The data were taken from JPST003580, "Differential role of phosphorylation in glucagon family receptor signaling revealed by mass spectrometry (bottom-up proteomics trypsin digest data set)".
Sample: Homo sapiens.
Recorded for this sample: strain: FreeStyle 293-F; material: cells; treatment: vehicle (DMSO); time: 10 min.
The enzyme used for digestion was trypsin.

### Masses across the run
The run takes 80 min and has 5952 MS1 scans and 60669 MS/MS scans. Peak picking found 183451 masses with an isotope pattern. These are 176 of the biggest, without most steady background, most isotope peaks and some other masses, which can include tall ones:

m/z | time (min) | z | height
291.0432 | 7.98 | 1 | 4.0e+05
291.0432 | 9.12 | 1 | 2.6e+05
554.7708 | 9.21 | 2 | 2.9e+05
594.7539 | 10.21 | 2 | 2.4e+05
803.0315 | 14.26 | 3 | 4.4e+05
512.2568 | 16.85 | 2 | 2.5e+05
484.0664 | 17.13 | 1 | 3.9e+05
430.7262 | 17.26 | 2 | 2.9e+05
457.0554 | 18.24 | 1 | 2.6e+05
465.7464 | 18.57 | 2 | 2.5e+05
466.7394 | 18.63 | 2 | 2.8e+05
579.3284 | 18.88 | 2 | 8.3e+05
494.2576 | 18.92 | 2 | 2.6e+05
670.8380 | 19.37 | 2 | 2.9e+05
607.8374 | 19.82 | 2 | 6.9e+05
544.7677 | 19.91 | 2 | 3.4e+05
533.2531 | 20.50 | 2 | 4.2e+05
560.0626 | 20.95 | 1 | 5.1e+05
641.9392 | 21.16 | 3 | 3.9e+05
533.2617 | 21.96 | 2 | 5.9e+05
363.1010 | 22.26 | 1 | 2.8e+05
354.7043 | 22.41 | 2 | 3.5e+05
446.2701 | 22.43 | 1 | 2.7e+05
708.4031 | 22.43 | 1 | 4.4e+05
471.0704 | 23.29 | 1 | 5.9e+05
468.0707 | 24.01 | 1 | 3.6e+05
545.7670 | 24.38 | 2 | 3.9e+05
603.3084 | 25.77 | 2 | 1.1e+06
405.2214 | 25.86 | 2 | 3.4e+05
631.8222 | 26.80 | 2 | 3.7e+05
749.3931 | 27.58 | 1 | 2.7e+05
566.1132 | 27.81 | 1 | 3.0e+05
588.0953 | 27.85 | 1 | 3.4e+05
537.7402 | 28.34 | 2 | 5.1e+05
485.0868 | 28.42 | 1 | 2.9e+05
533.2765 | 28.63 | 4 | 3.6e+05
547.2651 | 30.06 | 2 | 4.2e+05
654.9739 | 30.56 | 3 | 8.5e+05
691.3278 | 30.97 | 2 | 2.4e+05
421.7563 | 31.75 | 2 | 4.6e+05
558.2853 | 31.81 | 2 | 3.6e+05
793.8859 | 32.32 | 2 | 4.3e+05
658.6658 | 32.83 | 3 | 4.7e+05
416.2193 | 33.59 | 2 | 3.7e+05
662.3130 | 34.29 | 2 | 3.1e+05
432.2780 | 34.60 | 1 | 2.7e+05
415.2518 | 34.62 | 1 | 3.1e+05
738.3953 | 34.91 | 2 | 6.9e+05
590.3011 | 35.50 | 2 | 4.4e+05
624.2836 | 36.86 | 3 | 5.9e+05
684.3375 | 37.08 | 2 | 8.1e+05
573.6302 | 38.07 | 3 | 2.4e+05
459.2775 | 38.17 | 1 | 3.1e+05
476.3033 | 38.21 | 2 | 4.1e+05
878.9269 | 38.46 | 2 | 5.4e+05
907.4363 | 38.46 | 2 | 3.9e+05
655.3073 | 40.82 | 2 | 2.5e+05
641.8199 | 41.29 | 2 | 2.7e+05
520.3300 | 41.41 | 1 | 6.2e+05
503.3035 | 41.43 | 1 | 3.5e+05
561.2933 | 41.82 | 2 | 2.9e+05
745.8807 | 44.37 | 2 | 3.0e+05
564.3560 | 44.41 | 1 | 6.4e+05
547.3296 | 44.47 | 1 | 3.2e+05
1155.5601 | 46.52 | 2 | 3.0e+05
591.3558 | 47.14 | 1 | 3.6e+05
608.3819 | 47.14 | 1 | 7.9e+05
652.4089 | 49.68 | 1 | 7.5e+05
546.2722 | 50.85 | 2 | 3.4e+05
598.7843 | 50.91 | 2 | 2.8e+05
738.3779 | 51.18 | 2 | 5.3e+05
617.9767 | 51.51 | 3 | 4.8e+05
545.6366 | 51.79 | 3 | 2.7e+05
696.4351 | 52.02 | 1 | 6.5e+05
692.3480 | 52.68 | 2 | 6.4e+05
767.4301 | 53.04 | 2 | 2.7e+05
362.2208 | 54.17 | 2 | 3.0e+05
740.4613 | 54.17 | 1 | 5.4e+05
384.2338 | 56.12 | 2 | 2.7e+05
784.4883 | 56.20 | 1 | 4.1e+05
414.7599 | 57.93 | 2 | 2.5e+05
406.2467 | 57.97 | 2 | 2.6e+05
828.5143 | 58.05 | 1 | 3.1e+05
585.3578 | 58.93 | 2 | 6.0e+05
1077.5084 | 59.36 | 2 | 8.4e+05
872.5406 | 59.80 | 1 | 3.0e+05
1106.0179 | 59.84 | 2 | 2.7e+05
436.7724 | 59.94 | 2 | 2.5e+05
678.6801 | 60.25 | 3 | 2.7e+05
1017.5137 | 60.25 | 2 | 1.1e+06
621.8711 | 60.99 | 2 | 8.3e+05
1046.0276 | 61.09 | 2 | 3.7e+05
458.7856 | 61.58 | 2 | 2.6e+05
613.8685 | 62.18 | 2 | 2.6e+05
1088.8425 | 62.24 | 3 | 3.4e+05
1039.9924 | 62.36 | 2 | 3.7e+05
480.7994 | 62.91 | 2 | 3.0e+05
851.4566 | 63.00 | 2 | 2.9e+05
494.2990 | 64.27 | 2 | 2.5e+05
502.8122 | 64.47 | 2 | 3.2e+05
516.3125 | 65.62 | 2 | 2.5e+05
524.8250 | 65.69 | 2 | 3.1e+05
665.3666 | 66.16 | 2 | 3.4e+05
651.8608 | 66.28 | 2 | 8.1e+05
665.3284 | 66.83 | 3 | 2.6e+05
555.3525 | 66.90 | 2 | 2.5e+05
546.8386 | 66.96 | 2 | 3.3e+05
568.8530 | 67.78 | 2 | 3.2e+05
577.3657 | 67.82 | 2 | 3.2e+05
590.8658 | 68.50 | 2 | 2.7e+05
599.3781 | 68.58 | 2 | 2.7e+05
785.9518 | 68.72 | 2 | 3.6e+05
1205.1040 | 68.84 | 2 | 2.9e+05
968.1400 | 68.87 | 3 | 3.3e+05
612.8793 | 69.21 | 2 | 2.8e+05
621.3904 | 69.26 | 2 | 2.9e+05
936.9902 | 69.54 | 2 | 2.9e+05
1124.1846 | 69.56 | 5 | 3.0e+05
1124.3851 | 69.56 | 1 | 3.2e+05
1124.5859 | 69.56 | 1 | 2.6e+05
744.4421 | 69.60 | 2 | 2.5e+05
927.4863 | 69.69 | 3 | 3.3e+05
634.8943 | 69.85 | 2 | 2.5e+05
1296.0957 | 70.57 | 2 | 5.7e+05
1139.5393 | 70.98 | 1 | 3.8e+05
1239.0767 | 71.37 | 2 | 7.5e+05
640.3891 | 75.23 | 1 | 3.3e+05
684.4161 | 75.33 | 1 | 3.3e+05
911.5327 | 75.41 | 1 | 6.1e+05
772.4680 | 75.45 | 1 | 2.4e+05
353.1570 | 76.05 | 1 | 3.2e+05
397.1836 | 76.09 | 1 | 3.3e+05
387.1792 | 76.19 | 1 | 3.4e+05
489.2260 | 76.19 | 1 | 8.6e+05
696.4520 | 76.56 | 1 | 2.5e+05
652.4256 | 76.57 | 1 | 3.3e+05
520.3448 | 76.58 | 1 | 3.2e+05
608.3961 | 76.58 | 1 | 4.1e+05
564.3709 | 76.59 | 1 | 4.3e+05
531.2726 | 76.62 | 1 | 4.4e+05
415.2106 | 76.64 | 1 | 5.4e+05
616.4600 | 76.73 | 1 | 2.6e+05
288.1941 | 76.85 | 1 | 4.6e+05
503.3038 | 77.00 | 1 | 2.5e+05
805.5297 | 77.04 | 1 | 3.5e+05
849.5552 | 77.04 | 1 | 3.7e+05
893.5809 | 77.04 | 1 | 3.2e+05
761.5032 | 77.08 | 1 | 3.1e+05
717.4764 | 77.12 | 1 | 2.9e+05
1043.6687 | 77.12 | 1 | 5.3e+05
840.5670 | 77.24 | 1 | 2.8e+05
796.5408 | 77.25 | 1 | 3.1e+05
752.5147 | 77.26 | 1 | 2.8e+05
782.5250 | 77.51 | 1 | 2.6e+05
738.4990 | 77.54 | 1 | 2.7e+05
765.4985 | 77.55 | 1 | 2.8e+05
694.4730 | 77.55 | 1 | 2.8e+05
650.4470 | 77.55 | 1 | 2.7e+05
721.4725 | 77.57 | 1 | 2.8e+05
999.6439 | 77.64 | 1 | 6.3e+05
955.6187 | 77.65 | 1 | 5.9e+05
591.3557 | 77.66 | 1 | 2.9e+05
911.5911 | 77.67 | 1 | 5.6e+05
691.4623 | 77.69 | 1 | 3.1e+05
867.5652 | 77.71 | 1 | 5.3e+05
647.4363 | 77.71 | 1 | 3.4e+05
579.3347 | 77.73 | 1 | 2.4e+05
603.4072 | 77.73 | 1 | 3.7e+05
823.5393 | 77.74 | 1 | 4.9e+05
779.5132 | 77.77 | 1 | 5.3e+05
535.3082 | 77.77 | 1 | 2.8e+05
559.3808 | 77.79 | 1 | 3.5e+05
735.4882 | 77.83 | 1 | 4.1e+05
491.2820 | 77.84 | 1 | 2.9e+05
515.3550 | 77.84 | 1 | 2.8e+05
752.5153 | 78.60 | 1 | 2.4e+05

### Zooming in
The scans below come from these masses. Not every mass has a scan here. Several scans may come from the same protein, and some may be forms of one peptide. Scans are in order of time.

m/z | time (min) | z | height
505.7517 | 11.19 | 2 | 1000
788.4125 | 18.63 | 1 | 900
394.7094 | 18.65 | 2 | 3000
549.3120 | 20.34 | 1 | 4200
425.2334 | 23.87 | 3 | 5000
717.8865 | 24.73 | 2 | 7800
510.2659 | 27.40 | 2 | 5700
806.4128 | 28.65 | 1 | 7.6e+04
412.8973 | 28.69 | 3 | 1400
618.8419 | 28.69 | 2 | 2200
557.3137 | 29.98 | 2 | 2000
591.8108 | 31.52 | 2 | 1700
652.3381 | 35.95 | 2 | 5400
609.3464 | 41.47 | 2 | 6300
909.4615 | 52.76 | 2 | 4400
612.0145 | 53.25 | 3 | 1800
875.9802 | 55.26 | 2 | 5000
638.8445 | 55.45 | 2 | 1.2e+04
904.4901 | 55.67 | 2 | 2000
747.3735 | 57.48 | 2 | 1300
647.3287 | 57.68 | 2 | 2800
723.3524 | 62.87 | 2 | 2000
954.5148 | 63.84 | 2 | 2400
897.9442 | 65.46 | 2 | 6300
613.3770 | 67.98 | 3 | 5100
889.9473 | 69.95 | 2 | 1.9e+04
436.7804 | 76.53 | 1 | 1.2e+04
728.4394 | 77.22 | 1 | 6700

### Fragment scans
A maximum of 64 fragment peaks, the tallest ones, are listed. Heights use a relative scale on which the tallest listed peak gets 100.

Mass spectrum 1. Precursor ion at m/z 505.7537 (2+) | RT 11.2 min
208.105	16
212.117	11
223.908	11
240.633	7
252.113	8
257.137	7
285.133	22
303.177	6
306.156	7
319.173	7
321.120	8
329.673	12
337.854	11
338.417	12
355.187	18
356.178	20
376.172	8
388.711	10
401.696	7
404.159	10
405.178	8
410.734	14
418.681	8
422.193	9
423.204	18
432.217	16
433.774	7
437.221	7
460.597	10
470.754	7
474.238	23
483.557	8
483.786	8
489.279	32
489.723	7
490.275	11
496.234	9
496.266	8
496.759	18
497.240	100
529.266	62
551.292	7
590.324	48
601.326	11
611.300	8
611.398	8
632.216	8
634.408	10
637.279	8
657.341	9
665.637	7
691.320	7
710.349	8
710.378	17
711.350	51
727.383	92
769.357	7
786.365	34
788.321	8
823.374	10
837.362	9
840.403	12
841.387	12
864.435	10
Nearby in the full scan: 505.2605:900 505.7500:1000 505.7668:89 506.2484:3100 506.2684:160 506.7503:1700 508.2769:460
Sequences that fit: no peptide assigned

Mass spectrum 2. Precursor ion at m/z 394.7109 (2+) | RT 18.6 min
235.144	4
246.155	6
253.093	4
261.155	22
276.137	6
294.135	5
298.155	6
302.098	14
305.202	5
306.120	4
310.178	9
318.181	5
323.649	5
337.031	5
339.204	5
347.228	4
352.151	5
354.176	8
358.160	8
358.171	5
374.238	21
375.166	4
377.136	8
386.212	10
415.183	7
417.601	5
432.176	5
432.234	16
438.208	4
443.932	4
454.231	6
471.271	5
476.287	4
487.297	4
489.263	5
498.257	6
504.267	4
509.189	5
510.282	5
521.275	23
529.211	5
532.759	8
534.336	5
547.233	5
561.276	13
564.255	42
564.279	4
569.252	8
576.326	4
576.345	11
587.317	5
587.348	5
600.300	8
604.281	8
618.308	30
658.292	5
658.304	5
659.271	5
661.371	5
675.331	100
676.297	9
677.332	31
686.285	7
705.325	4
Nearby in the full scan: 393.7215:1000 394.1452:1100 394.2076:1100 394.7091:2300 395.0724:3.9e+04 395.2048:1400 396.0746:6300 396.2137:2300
Sequences that fit:
#1 LGEDLNK - 99%
Peak assignments:
261.155	y2
302.098	int(GED)
358.160	int(EDL)
374.238	y3
415.183	b4
489.263	y4
600.300	y5-H2O
618.308	y5
658.304	y6-NH3
675.331	y6

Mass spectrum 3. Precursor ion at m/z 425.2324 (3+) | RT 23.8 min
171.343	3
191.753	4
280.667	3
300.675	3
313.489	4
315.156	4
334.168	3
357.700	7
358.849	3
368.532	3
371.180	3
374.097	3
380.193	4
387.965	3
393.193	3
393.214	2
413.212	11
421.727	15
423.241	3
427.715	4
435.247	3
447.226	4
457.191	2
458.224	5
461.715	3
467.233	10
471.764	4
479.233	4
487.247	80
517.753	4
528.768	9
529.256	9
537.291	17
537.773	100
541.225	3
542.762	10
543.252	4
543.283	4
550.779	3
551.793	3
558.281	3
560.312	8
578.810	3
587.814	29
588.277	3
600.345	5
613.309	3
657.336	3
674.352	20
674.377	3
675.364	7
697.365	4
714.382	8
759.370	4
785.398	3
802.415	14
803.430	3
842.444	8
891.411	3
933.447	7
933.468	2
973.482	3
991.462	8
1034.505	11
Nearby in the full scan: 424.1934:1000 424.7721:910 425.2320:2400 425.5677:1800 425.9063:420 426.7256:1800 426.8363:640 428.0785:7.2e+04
Sequences that fit: unassigned

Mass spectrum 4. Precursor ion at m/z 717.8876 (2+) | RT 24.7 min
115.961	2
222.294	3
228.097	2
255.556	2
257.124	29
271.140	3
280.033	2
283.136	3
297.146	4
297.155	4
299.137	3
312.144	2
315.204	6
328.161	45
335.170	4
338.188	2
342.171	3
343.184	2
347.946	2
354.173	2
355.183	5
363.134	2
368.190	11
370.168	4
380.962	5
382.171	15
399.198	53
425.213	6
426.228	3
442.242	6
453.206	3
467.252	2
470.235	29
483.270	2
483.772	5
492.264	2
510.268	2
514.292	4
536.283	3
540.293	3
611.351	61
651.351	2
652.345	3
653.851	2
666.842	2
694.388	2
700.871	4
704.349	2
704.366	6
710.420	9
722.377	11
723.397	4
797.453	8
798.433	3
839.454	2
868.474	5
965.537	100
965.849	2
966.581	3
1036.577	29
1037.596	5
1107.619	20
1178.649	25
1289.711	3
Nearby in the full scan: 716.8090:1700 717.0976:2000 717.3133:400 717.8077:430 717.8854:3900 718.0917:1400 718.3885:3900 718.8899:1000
Sequences that fit:
#1 [Carbamidomethyl]-AQAAAPASVPAQAPK - 90%
Peak assignments:
257.124	b2
271.140	int(QAA)
297.155	int(PAQ)
315.204	y3
328.161	b3
368.190	int(PAQA)
382.171	b4-NH3
399.198	b4
426.228	y4-NH3
442.242	a5
453.206	b5-NH3
470.235	b5
483.270	y10++
514.292	y5
611.351	y6
653.851	y14++
710.420	y7
797.453	y8
868.474	y9
965.537	y10
1036.577	y11
1107.619	y12
1178.649	y13

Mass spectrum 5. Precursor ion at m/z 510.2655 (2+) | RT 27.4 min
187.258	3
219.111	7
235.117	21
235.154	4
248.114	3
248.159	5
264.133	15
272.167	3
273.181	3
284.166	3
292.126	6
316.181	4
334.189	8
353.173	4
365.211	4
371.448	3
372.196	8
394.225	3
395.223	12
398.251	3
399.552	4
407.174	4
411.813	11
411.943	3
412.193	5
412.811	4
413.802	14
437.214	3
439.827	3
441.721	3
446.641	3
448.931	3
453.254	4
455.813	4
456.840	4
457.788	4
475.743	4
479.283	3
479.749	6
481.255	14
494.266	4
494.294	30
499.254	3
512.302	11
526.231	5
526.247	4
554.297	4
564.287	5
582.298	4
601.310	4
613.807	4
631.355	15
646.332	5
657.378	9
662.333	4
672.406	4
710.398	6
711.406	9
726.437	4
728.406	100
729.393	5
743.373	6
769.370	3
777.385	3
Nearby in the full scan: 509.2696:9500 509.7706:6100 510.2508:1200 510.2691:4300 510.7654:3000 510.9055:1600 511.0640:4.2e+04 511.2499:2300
Sequences that fit:
#1 [Carbamidomethyl]-AYPHVFTK - 70%
Peak assignments:
235.117	int(PH)
248.159	y2
264.133	a2
292.126	b2
316.181	y5++
395.223	y3
437.214	b7++
481.255	int(PHVF)
494.294	y4
526.247	b4
582.298	int(PHVFT)
631.355	y5
710.398	y6-H2O
728.406	y6

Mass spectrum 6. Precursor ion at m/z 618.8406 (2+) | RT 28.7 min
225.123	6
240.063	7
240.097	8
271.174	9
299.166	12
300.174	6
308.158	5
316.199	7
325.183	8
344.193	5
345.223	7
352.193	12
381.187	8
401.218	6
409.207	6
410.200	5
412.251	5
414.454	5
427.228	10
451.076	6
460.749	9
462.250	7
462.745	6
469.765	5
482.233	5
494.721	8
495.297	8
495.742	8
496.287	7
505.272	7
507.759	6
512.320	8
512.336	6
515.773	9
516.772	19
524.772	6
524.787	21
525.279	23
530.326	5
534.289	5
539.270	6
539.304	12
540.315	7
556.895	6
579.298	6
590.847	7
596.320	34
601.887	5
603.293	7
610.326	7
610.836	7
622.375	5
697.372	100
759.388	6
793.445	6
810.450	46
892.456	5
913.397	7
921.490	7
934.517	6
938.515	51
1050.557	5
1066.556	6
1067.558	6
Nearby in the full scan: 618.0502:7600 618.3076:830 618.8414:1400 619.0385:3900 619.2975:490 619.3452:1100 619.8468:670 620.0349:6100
Sequences that fit:
#1 GLQQITGHGGLR - 99%
Peak assignments:
271.174	a3
299.166	b3
345.223	y3
410.200	b4-NH3
427.228	b4
460.749	y9-H2O++
469.765	y9++
512.320	a5
524.787	y10-H2O++
525.279	y10-NH3++
539.304	y5
540.315	b5
579.298	y6-NH3
596.320	y6
610.326	prec-NH3++
697.372	y7
793.445	y8-NH3
810.450	y8
892.456	b9
921.490	y9-NH3
938.515	y9
1066.556	y10
1067.558	y10 M+1

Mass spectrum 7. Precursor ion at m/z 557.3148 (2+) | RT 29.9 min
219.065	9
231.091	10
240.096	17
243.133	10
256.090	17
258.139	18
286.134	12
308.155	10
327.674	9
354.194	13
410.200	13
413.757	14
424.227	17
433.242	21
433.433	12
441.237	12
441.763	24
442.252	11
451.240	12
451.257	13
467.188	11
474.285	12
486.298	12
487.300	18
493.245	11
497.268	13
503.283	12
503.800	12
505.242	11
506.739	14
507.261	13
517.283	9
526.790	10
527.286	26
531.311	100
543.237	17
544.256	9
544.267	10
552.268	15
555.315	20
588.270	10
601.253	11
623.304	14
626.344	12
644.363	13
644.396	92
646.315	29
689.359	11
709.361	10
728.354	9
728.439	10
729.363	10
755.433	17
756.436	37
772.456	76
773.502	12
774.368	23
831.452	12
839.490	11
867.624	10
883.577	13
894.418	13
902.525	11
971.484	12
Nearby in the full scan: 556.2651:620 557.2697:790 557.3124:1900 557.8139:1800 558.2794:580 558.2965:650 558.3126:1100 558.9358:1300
Sequences that fit:
#1 AAAQQLGEVVK - 90%
Peak assignments:
441.763	y8-H2O++
442.252	y8-NH3++
474.285	y4
531.311	y5
623.304	b7-NH3
644.396	y6
755.433	y7-NH3
772.456	y7

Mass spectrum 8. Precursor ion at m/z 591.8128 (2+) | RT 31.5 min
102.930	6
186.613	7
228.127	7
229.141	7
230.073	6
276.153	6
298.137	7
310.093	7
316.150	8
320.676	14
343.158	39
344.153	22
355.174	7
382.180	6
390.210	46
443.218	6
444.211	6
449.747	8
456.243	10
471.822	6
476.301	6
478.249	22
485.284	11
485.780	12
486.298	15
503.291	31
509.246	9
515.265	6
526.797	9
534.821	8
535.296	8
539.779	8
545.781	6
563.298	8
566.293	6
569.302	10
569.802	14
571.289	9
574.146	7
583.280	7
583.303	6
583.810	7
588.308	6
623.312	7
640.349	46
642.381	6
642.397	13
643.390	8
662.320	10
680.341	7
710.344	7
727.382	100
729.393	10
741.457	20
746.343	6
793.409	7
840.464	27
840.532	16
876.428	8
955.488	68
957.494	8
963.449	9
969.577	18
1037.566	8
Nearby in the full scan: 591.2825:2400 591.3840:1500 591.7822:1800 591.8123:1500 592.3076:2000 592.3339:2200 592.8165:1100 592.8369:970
Sequences that fit:
#1 [Carbamidomethyl]-GLDISHISQR - 70%
Peak assignments:
298.137	int(DIS-H2O)
316.150	int(DIS)
320.676	y5++
343.158	b3
390.210	y3
456.243	b4
478.249	y8++
485.284	y4-H2O
503.291	y4
583.303	prec-NH3++
583.810	prec-NH3++ M+1
640.349	y5
662.320	b6-H2O
680.341	b6
710.344	y6-NH3
727.382	y6
793.409	b7
840.464	y7
955.488	y8

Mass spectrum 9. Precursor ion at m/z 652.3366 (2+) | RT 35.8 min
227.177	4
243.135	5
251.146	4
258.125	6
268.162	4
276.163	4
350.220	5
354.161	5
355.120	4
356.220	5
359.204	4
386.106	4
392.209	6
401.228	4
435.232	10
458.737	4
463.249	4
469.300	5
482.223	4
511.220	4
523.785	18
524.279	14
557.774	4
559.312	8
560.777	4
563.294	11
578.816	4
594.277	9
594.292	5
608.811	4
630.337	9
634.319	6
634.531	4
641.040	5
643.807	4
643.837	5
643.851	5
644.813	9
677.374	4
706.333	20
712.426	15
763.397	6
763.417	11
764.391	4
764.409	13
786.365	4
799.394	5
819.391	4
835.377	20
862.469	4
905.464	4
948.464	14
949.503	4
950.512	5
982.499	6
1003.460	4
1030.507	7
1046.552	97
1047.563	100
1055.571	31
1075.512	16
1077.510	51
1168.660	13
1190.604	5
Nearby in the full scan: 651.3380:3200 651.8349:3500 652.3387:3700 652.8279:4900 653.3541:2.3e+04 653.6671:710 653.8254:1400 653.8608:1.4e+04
Sequences that fit:
#1 LLELEQDASSAK - 99%
Peak assignments:
227.177	b2
356.220	b3
392.209	y4
463.249	y5
469.300	b4
643.837	prec-NH3++
706.333	y7
835.377	y8
948.464	y9
1077.510	y10
1190.604	y11

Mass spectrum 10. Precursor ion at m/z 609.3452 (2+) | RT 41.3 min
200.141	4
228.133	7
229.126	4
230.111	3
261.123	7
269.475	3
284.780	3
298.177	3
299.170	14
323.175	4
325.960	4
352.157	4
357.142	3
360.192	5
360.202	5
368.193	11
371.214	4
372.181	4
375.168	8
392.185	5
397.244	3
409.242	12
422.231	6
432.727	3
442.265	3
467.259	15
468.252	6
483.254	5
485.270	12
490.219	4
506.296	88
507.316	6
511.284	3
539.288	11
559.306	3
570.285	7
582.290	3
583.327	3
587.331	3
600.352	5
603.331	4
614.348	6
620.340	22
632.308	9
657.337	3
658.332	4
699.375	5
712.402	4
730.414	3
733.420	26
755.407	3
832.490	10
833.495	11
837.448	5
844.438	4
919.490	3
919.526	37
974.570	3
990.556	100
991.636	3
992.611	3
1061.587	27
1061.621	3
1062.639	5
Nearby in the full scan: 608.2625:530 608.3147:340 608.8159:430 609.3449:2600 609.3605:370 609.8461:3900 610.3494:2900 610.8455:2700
Sequences that fit:
#1 [Carbamidomethyl]-VAASVLNPYVK - 85%
Peak assignments:
200.141	a2
228.133	b2
230.111	int(AAS)
261.123	int(PY)
299.170	b3
360.192	int(PYV)
368.193	b4-H2O
375.168	int(NPY)
409.242	y3
467.259	b5-H2O
485.270	b5
506.296	y4
620.340	y5
712.402	b7
733.420	y6
832.490	y7
919.526	y8
990.556	y9
1061.587	y10

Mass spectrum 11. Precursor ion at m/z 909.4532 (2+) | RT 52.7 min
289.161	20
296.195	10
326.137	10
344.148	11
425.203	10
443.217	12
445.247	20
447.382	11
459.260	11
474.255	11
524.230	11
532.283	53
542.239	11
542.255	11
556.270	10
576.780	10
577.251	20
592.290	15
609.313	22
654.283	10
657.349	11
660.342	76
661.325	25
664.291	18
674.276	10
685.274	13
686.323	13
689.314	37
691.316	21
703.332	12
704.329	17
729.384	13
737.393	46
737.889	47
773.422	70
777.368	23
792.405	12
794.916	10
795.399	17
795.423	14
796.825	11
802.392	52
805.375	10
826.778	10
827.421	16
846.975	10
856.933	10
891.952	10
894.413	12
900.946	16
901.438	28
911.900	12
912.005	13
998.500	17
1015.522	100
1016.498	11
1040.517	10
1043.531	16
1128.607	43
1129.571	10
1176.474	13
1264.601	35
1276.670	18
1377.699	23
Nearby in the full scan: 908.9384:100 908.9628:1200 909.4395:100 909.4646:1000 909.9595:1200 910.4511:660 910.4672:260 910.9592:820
Sequences that fit:
#1 VEDPTFLNQLQSGVNR isolated at M+1 - 60%
Peak assignments:
289.161	y2
326.137	b3-H2O
344.148	b3
445.247	y4
459.260	int(PTFL)
524.230	b5-H2O
532.283	y5
542.239	b5
660.342	y6
689.314	b6
737.393	y13++
737.889	y13++ M+1
773.422	y7
794.916	y14++
795.423	y14++ M+1
802.392	b7
998.500	y9-NH3
1015.522	y9
1128.607	y10

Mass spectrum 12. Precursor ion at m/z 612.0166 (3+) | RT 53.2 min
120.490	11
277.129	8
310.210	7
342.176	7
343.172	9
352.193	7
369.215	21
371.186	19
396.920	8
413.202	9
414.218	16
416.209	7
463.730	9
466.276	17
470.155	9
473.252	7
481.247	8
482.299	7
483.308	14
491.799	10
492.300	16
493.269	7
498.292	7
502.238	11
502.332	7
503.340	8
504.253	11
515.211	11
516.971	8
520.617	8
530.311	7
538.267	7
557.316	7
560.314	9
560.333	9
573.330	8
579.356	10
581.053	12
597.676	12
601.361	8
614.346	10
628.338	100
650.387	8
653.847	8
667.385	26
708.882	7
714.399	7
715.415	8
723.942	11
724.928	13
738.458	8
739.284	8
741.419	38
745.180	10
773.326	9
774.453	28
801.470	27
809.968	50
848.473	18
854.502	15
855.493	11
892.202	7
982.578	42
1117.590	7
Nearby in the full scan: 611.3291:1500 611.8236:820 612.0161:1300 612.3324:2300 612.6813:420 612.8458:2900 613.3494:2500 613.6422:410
Sequences that fit:
#1 [Carbamidomethyl]-SAATLITHPFHVITLR - 65%
Peak assignments:
491.799	y8++
502.332	y4
560.333	y9++
614.346	b6
667.385	y11++
714.399	b13-H2O++
715.415	y12-NH3++
723.942	y12++
738.458	y6
774.453	y13++
801.470	y14-NH3++
809.968	y14++
982.578	y8

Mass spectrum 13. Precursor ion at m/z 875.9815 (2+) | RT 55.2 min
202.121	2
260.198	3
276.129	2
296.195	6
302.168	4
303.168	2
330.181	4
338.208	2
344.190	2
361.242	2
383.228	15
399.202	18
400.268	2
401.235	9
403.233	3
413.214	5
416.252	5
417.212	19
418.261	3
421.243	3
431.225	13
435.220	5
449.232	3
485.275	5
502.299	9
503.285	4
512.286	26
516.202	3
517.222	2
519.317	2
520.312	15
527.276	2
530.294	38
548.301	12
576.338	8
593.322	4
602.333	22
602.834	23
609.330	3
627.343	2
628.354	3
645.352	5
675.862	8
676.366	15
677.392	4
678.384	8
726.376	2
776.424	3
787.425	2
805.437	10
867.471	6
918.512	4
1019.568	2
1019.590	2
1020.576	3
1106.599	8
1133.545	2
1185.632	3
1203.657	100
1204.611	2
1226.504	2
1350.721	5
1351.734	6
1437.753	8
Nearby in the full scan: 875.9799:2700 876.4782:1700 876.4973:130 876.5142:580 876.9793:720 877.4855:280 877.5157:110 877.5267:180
Sequences that fit:
#1 VTLSFPSTLQTGTGTLK - 99%
Peak assignments:
260.198	y2
296.195	b3-H2O
302.168	int(TLS)
361.242	y3
383.228	b4-H2O
401.235	b4
418.261	y4
519.317	y5
520.312	a5
527.276	int(PSTLQ)
530.294	b5-H2O
548.301	b5
576.338	y6
593.322	y12-H2O++
602.333	y12++
602.834	y12++ M+1
627.343	b6-H2O
645.352	b6
675.862	y13++
677.392	y7
787.425	y8-H2O
805.437	y8
867.471	prec-NH3++
918.512	y9
1019.568	y10
1020.576	y10 M+1
1106.599	y11
1185.632	y12-H2O
1203.657	y12
1350.721	y13
1351.734	y13 M+1
1437.753	y14

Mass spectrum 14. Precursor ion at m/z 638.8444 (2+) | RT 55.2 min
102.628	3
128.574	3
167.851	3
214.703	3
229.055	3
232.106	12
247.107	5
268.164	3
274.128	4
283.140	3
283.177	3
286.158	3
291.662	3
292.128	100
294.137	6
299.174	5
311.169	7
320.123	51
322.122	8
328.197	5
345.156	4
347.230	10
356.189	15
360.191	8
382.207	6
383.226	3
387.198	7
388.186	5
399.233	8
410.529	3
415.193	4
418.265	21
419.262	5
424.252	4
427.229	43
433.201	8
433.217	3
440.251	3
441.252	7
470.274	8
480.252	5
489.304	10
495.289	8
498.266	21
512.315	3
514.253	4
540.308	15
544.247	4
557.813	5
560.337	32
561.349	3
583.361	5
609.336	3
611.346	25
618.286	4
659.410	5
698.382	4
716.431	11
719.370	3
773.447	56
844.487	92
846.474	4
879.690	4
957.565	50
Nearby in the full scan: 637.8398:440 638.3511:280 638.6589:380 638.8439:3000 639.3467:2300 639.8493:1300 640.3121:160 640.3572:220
Sequences that fit:
#1 [Carbamidomethyl]-DFLAGGVAAAISK - 55%
#2 D[Carbamidomethyl]FLAGGVAAAISK - 10%
The site of the modification is ambiguous.
Peak assignments (top candidate):
292.128	a2
320.123	b2
347.230	y3
415.193	b3-H2O
418.265	y4
433.201	b3
489.304	y5
560.337	y6
618.286	b6
659.410	y7
716.431	y8
773.447	y9
844.487	y10
957.565	y11

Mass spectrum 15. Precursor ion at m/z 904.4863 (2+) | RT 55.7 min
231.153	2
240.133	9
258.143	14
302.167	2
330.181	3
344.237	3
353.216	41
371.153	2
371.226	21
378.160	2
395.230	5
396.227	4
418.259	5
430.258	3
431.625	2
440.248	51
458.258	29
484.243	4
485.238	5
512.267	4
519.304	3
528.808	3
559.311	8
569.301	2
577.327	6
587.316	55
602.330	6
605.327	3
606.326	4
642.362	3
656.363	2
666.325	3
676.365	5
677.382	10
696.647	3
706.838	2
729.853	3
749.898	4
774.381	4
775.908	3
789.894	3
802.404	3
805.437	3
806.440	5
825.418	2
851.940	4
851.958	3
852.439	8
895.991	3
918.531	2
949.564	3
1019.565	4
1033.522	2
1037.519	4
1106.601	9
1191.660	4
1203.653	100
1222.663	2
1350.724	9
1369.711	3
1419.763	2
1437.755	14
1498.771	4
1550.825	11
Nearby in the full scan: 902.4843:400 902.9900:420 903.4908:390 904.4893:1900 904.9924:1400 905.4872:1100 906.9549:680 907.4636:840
Compared with scan 13, this peptide measures about 57.01 Da heavier. Recurring here: scan 13's y8, y9, y10, y11, y12, y12++, y13 and y14.
Sequences that fit:
#1 [Carbamidomethyl]-VTLSFPSTLQTGTGTLK - 75%
Peak assignments:
240.133	b2-H2O
258.143	b2
302.167	int(TLS)
353.216	b3-H2O
371.226	b3
418.259	y4
440.248	b4-H2O
458.258	b4
519.304	y5
559.311	y6-NH3
587.316	b5-H2O
602.330	y12++
605.327	b5
677.382	y7
805.437	y8
918.531	y9
1019.565	y10
1106.601	y11
1203.653	y12
1350.724	y13
1437.755	y14
1550.825	y15

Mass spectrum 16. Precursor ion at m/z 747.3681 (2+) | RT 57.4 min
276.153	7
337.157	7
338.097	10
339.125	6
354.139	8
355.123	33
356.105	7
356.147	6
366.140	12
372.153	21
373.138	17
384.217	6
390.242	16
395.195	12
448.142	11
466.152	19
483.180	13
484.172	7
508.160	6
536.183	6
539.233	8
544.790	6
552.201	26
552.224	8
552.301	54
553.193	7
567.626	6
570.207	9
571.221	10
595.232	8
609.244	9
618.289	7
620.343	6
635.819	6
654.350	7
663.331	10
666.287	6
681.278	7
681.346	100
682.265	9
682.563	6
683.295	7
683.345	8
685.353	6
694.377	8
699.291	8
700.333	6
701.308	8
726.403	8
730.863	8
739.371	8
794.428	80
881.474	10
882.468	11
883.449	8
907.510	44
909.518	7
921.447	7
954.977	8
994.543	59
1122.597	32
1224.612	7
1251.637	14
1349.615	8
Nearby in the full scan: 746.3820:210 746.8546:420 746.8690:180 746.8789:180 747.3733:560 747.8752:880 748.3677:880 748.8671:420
Sequences that fit:
#1 [Carbamidomethyl]-QDAQSLHGDIPQK - 25%
#2 QD[Carbamidomethyl]AQSLHGDIPQK - 10%
The site of the modification is ambiguous.
Peak assignments (top candidate):
354.139	b3-H2O
355.123	b3-NH3
372.153	b3
483.180	b4-NH3
683.295	b6-NH3
700.333	b6
794.428	y7
907.510	y8
994.543	y9
1122.597	y10

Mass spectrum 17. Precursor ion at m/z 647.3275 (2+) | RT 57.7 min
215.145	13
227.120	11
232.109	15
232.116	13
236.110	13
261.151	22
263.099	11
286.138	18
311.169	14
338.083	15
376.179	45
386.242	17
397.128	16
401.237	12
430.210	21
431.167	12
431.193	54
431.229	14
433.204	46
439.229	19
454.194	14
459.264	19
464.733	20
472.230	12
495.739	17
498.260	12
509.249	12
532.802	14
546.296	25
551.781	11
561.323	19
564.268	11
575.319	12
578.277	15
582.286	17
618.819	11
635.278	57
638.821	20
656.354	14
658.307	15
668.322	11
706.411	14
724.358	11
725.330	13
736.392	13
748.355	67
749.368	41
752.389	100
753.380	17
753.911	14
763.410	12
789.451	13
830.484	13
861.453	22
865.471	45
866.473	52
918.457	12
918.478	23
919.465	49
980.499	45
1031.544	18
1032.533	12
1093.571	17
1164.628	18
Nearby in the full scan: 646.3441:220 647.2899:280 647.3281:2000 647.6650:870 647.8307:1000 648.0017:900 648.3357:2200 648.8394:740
Sequences that fit:
#1 FDLGIIC[Carbamidomethyl]VDNK - 99%
Peak assignments:
261.151	y2
263.099	b2
286.138	int(DLG)
376.179	y3
431.229	y7++
433.204	b4
546.296	b5
635.278	y5
638.821	prec-NH3++
748.355	y6
861.453	y7
918.457	y8
918.478	b8
1031.544	y9

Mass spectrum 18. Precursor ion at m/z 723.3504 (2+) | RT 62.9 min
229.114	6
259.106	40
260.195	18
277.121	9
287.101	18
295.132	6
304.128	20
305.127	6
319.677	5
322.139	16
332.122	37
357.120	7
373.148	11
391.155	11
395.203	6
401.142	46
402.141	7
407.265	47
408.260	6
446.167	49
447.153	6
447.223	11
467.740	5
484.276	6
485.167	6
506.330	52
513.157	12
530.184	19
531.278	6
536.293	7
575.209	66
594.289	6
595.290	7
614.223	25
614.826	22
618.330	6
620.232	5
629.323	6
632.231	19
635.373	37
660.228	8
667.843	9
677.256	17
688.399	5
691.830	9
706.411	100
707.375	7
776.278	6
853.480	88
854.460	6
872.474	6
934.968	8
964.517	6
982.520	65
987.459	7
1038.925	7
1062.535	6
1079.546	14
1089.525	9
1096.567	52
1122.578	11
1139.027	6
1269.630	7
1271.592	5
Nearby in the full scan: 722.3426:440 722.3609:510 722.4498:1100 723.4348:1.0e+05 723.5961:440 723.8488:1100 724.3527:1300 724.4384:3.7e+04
Sequences that fit: no peptide assigned

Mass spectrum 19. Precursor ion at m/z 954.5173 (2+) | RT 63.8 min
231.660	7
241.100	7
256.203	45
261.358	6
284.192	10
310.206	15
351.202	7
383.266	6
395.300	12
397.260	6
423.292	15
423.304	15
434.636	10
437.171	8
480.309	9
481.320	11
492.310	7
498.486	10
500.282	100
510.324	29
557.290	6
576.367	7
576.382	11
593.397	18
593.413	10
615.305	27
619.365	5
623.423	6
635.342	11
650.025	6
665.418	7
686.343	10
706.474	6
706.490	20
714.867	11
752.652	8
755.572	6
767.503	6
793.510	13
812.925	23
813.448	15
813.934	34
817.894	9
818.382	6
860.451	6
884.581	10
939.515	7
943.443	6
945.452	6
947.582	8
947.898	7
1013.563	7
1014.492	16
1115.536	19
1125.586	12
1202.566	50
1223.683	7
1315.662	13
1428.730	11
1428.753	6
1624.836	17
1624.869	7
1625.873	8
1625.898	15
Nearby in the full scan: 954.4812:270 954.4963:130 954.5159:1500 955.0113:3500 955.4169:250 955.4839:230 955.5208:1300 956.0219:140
Sequences that fit:
#1 [Carbamidomethyl]-LLPVLLSTAQEADPEVR - 70%
Peak assignments:
256.203	a2
284.192	b2
423.292	int(LPVL)
480.309	b4
500.282	y4
510.324	int(PVLLS)
593.397	b5
615.305	y5
686.343	y6
706.490	b6
714.867	y13++
793.510	b7
812.925	y15++
860.451	y16-H2O++
943.443	y8
947.582	b9-H2O
1014.492	y9
1115.536	y10
1202.566	y11
1315.662	y12
1428.730	y13
1624.869	y15
1625.873	y15 M+1

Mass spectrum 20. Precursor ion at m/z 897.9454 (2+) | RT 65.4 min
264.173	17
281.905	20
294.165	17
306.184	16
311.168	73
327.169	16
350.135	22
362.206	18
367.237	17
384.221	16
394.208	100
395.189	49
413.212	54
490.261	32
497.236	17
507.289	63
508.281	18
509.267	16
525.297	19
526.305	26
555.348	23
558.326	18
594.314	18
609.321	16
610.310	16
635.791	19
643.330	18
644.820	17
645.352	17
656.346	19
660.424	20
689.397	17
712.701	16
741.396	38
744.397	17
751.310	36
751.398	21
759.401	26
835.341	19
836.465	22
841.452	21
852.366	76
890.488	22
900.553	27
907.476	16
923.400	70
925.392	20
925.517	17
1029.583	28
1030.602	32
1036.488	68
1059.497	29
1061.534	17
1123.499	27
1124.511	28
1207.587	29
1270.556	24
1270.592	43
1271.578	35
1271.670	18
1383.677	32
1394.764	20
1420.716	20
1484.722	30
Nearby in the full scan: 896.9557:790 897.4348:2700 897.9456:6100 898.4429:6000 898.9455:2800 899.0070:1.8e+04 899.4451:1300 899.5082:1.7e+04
Sequences that fit:
#1 NPVTIFSLATNEM[Oxidation]WR - 98%
Peak assignments:
311.168	b3
362.206	int(TIF)
394.208	b4-H2O
395.189	b4-NH3
507.289	b5-H2O
508.281	b5-NH3
525.297	b5
558.326	int(PVTIF)
635.791	y10++
741.396	b7-H2O
751.310	y5
759.401	b7
835.341	y6-NH3
852.366	y6
923.400	y7
925.517	b9-H2O
1036.488	y8
1123.499	y9
1124.511	y9 M+1
1270.592	y10
1383.677	y11
1420.716	y12-CH4SO
1484.722	y12

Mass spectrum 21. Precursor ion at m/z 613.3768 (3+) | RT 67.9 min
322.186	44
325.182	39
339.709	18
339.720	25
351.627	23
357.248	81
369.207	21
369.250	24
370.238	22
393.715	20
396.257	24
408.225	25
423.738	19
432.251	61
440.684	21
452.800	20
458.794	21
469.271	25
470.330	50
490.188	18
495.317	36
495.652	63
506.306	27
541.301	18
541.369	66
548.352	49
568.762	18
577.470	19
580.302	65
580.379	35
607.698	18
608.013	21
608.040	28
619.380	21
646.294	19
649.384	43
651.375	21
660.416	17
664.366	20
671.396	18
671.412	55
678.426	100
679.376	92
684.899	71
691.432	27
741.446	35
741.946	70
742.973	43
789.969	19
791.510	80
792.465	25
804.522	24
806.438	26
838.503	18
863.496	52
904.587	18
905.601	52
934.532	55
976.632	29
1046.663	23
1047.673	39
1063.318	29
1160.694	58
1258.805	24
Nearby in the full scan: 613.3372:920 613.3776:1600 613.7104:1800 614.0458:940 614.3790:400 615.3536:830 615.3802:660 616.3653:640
Sequences that fit:
#1 KPEPQVLAALLHALPLK - 99%
Peak assignments:
322.186	int(LHA)
339.720	y6++
357.248	y3
369.250	int(LAAL)
396.257	y7++
423.738	b8-NH3++
432.251	b8++
452.800	y8++
470.330	y4
495.317	y14+++
495.652	y14+++ M+1
541.369	y5
580.302	b5
580.379	y11++
607.698	prec-NH3+++
649.384	b12++
651.375	a6
664.366	int(PEPQVL)
678.426	y6
679.376	b6
684.899	b13++
741.446	b14++
789.969	b15++
791.510	y7
792.465	b7
863.496	b8
904.587	y8
934.532	b9
1046.663	y10
1160.694	b11
1258.805	y12

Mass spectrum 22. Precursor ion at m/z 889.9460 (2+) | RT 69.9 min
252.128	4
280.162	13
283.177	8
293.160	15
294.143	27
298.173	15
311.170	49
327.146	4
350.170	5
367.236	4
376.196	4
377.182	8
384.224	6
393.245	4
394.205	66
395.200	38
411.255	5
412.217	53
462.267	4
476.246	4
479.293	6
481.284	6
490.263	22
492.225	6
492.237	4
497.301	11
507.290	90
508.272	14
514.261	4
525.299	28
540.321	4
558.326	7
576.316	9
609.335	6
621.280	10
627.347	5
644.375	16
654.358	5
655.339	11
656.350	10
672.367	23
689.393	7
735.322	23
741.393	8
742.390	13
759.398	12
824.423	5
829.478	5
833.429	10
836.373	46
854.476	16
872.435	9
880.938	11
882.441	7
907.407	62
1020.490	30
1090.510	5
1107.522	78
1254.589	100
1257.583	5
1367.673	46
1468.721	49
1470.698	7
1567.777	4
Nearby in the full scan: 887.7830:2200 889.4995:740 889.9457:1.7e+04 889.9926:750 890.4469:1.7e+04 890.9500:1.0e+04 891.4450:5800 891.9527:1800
Relative to scan 20, the neutral mass is about 16.00 Da lighter. Recurring here: that scan's b3, b5 and b7. Moved by the same mass: scan 20's y5 to 735.322, y6 to 836.373, y7 to 907.407, y8 to 1020.490, y9 to 1107.522.
Sequences that fit:
#1 NPVTIFSLATNEMWR - 99%
Peak assignments:
280.162	int(PVT-H2O)
283.177	a3
293.160	b3-H2O
294.143	b3-NH3
298.173	int(PVT)
311.170	b3
384.224	a4
394.205	b4-H2O
412.217	b4
492.237	y3
507.290	b5-H2O
508.272	b5-NH3
525.299	b5
558.326	int(PVTIF)
621.280	y4
644.375	a6
654.358	b6-H2O
655.339	b6-NH3
672.367	b6
735.322	y5
741.393	b7-H2O
759.398	b7
836.373	y6
854.476	b8-H2O
880.938	prec-H2O++
907.407	y7
1020.490	y8
1107.522	y9
1254.589	y10
1367.673	y11
1468.721	y12
1567.777	y13

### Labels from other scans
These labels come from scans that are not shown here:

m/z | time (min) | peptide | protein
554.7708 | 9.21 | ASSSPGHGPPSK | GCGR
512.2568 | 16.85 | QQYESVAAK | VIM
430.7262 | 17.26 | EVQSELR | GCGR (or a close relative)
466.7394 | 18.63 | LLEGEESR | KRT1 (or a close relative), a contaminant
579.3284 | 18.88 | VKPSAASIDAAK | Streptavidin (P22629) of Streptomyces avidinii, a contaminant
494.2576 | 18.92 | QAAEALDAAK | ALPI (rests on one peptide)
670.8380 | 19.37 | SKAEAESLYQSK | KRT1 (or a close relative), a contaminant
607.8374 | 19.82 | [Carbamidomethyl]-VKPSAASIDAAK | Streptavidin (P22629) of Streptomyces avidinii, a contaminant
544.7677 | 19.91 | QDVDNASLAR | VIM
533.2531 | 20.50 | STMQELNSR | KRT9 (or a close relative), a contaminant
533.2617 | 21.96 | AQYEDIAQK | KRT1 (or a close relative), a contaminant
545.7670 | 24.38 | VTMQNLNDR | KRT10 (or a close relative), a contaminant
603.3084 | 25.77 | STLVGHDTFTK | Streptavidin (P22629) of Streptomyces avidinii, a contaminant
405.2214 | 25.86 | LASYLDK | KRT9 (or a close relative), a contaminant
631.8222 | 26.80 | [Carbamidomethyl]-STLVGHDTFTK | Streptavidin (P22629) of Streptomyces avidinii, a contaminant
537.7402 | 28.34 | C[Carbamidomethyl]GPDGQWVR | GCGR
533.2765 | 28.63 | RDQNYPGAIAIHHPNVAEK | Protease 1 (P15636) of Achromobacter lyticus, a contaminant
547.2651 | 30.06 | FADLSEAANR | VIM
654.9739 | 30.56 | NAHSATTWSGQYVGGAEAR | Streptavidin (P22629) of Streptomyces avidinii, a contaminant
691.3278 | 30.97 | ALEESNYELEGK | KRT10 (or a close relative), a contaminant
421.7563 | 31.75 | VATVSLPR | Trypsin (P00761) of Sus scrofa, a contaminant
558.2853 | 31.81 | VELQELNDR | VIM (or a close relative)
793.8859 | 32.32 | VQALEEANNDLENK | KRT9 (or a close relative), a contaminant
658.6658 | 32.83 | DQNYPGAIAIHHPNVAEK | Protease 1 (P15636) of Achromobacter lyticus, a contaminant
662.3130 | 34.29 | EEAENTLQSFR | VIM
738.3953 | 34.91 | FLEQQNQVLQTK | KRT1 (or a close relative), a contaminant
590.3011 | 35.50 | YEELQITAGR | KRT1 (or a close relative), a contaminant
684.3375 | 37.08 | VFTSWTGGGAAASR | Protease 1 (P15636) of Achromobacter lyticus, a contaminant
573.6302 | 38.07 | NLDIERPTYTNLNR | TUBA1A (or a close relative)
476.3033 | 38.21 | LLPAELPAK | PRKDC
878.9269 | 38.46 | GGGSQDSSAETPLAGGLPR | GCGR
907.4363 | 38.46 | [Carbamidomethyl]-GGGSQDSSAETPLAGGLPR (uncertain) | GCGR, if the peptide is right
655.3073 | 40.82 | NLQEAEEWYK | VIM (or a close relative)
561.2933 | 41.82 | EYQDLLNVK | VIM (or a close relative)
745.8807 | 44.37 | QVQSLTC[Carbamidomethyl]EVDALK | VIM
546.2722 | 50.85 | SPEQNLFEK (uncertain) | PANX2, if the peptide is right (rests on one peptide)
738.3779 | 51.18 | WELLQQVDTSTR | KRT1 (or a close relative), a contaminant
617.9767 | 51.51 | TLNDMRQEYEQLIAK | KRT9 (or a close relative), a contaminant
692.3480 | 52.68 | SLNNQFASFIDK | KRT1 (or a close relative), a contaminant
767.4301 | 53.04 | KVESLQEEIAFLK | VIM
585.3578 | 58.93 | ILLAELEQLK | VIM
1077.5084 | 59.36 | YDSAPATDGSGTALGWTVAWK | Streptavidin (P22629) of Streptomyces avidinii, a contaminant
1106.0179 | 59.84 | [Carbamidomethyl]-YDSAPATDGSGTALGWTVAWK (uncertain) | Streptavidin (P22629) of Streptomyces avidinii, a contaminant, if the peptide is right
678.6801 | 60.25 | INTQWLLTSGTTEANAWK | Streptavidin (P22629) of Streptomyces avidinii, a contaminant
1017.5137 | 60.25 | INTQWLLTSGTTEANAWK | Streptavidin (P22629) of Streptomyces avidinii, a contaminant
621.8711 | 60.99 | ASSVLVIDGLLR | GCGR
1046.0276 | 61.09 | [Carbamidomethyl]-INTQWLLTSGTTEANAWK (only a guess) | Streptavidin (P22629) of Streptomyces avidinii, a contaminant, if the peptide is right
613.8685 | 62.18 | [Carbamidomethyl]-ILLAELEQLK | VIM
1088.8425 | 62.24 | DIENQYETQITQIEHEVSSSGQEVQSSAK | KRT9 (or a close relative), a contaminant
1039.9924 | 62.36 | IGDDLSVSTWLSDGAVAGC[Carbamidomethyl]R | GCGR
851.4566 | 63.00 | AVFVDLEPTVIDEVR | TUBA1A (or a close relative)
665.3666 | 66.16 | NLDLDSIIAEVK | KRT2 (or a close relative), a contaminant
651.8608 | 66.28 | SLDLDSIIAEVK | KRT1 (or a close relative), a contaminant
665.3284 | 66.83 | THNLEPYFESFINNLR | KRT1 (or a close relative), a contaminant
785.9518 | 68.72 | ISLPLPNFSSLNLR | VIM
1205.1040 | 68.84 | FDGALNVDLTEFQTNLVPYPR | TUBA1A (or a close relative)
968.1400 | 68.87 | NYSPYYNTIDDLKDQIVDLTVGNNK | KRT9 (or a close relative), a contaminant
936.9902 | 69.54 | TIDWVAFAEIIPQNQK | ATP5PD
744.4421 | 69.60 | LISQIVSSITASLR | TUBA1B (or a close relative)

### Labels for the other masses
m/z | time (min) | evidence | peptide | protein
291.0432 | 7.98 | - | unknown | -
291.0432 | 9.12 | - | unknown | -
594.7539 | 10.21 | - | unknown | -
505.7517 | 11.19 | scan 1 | unknown | -
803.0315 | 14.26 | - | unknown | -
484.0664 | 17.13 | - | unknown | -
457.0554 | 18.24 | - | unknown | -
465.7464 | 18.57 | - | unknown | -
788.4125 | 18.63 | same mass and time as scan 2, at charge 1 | LGEDLNK | DYNC1H1
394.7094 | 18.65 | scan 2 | LGEDLNK | DYNC1H1
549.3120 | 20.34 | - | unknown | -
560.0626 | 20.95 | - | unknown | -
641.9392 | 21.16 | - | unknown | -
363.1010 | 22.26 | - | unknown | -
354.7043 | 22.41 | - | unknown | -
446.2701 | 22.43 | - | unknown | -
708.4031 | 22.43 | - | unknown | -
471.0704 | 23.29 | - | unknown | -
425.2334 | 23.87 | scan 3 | unknown | -
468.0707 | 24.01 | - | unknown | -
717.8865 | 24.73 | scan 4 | [Carbamidomethyl]-AQAAAPASVPAQAPK | RPL29
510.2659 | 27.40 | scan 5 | [Carbamidomethyl]-AYPHVFTK (uncertain) | UQCRQ, if the peptide is right
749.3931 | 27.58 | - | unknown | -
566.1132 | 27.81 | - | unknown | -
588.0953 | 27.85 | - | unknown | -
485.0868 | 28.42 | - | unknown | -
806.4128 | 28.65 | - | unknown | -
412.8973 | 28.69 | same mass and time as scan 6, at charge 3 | GLQQITGHGGLR | NDUFA12
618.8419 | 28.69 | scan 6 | GLQQITGHGGLR | NDUFA12
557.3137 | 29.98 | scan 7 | AAAQQLGEVVK | BTAF1
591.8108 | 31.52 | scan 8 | [Carbamidomethyl]-GLDISHISQR (uncertain) | NUP93, if the peptide is right
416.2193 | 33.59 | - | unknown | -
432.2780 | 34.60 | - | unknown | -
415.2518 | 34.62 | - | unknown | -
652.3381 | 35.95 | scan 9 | LLELEQDASSAK | WAPL
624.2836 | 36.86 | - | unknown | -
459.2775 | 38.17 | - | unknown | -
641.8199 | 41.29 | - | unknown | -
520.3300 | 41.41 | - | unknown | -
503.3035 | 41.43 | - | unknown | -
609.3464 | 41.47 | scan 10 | [Carbamidomethyl]-VAASVLNPYVK | ATP5PO
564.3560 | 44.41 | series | likely a PEG-type polymer or detergent, one of a series with steps of C2H4O | -
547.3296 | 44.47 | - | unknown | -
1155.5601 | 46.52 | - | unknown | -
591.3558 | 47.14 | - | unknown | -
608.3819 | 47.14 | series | likely a PEG-type polymer or detergent, one of a series with steps of C2H4O | -
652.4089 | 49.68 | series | likely a PEG-type polymer or detergent, one of a series with steps of C2H4O | -
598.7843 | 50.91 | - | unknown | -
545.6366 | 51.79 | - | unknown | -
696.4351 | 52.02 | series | likely a PEG-type polymer or detergent, one of a series with steps of C2H4O | -
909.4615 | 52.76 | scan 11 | VEDPTFLNQLQSGVNR isolated at M+1 (uncertain) | DYNC1H1, if the peptide is right
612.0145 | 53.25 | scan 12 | [Carbamidomethyl]-SAATLITHPFHVITLR (uncertain) | MTCH2, if the peptide is right
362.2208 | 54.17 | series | likely a PEG-type polymer or detergent, one of a series with steps of C2H4O | -
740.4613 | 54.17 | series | likely a PEG-type polymer or detergent, one of a series with steps of C2H4O | -
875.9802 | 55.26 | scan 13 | VTLSFPSTLQTGTGTLK | NPEPPS (or a close relative)
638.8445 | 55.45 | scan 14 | [Carbamidomethyl]-DFLAGGVAAAISK (uncertain) | SLC25A5, if the peptide is right
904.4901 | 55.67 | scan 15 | [Carbamidomethyl]-VTLSFPSTLQTGTGTLK (uncertain) | NPEPPS (or a close relative), if the peptide is right
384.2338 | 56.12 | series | likely a PEG-type polymer or detergent, one of a series with steps of C2H4O | -
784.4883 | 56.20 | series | likely a PEG-type polymer or detergent, one of a series with steps of C2H4O | -
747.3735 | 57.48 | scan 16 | [Carbamidomethyl]-QDAQSLHGDIPQK (only a guess) | DDX21, if the peptide is right
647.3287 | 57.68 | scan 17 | FDLGIIC[Carbamidomethyl]VDNK | YBEY
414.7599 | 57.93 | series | likely a PEG-type polymer or detergent, one of a series with steps of C2H4O | -
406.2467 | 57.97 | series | likely a PEG-type polymer or detergent, one of a series with steps of C2H4O | -
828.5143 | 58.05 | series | likely a PEG-type polymer or detergent, one of a series with steps of C2H4O | -
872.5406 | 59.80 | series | likely a PEG-type polymer or detergent, one of a series with steps of C2H4O | -
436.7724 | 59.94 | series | likely a PEG-type polymer or detergent, one of a series with steps of C2H4O | -
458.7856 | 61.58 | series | likely a PEG-type polymer or detergent, one of a series with steps of C2H4O | -
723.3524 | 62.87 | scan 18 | unknown | -
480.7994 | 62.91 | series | likely a PEG-type polymer or detergent, one of a series with steps of C2H4O | -
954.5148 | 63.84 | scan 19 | [Carbamidomethyl]-LLPVLLSTAQEADPEVR (uncertain) | IPO4, if the peptide is right
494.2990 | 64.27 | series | likely a PEG-type polymer or detergent, one of a series with steps of C2H4O | -
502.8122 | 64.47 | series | likely a PEG-type polymer or detergent, one of a series with steps of C2H4O | -
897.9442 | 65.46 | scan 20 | NPVTIFSLATNEM[Oxidation]WR | SSBP1
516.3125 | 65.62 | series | likely a PEG-type polymer or detergent, one of a series with steps of C2H4O | -
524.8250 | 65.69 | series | likely a PEG-type polymer or detergent, one of a series with steps of C2H4O | -
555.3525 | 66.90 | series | likely a PEG-type polymer or detergent, one of a series with steps of C2H4O | -
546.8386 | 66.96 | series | likely a PEG-type polymer or detergent, one of a series with steps of C2H4O | -
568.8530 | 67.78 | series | likely a PEG-type polymer or detergent, one of a series with steps of C2H4O | -
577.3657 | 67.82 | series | likely a PEG-type polymer or detergent, one of a series with steps of C2H4O | -
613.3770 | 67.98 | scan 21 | KPEPQVLAALLHALPLK | IPO4
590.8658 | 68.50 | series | likely a PEG-type polymer or detergent, one of a series with steps of C2H4O | -
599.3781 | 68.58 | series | likely a PEG-type polymer or detergent, one of a series with steps of C2H4O | -
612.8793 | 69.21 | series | likely a PEG-type polymer or detergent, one of a series with steps of C2H4O | -
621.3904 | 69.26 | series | likely a PEG-type polymer or detergent, one of a series with steps of C2H4O | -
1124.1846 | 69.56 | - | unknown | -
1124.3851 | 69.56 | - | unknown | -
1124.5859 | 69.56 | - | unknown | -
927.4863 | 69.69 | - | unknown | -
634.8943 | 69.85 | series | likely a PEG-type polymer or detergent, one of a series with steps of C2H4O | -
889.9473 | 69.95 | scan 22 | NPVTIFSLATNEMWR | SSBP1
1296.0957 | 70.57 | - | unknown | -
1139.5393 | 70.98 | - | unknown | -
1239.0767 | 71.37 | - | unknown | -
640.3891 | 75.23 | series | likely a PEG-type polymer or detergent, one of a series with steps of C2H4O | -
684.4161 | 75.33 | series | likely a PEG-type polymer or detergent, one of a series with steps of C2H4O | -
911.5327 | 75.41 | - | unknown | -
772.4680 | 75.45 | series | likely a PEG-type polymer or detergent, one of a series with steps of C2H4O | -
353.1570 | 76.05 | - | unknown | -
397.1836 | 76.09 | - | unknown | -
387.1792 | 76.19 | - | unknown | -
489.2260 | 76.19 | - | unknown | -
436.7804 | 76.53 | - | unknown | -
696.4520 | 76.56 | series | likely a PEG-type polymer or detergent, one of a series with steps of C2H4O | -
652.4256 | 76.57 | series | likely a PEG-type polymer or detergent, one of a series with steps of C2H4O | -
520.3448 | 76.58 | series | likely a PEG-type polymer or detergent, one of a series with steps of C2H4O | -
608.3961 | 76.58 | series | likely a PEG-type polymer or detergent, one of a series with steps of C2H4O | -
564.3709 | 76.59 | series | likely a PEG-type polymer or detergent, one of a series with steps of C2H4O | -
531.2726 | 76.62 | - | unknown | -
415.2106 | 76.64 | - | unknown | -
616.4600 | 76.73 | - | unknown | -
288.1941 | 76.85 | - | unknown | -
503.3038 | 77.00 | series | likely a PEG-type polymer or detergent, one of a series with steps of C2H4O | -
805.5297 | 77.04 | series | likely a PEG-type polymer or detergent, one of a series with steps of C2H4O | -
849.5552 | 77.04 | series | likely a PEG-type polymer or detergent, one of a series with steps of C2H4O | -
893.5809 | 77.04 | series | likely a PEG-type polymer or detergent, one of a series with steps of C2H4O | -
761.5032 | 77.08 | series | likely a PEG-type polymer or detergent, one of a series with steps of C2H4O | -
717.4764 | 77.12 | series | likely a PEG-type polymer or detergent, one of a series with steps of C2H4O | -
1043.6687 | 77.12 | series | likely a PEG-type polymer or detergent, one of a series with steps of C2H4O | -
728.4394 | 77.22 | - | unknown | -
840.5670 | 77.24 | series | likely a PEG-type polymer or detergent, one of a series with steps of C2H4O | -
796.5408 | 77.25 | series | likely a PEG-type polymer or detergent, one of a series with steps of C2H4O | -
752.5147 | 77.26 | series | likely a PEG-type polymer or detergent, one of a series with steps of C2H4O | -
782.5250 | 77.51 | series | likely a PEG-type polymer or detergent, one of a series with steps of C2H4O | -
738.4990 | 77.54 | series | likely a PEG-type polymer or detergent, one of a series with steps of C2H4O | -
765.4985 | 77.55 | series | likely a PEG-type polymer or detergent, one of a series with steps of C2H4O | -
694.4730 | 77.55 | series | likely a PEG-type polymer or detergent, one of a series with steps of C2H4O | -
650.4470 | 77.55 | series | likely a PEG-type polymer or detergent, one of a series with steps of C2H4O | -
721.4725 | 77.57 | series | likely a PEG-type polymer or detergent, one of a series with steps of C2H4O | -
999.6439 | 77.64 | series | likely a PEG-type polymer or detergent, one of a series with steps of C2H4O | -
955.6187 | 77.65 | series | likely a PEG-type polymer or detergent, one of a series with steps of C2H4O | -
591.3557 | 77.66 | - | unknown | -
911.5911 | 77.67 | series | likely a PEG-type polymer or detergent, one of a series with steps of C2H4O | -
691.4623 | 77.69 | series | likely a PEG-type polymer or detergent, one of a series with steps of C2H4O | -
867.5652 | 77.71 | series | likely a PEG-type polymer or detergent, one of a series with steps of C2H4O | -
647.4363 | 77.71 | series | likely a PEG-type polymer or detergent, one of a series with steps of C2H4O | -
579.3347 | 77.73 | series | likely a PEG-type polymer or detergent, one of a series with steps of C2H4O | -
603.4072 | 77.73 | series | likely a PEG-type polymer or detergent, one of a series with steps of C2H4O | -
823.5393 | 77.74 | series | likely a PEG-type polymer or detergent, one of a series with steps of C2H4O | -
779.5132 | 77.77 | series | likely a PEG-type polymer or detergent, one of a series with steps of C2H4O | -
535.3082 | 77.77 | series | likely a PEG-type polymer or detergent, one of a series with steps of C2H4O | -
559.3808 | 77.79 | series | likely a PEG-type polymer or detergent, one of a series with steps of C2H4O | -
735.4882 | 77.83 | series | likely a PEG-type polymer or detergent, one of a series with steps of C2H4O | -
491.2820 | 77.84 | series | likely a PEG-type polymer or detergent, one of a series with steps of C2H4O | -
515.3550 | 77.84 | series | likely a PEG-type polymer or detergent, one of a series with steps of C2H4O | -
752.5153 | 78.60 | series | likely a PEG-type polymer or detergent, one of a series with steps of C2H4O | -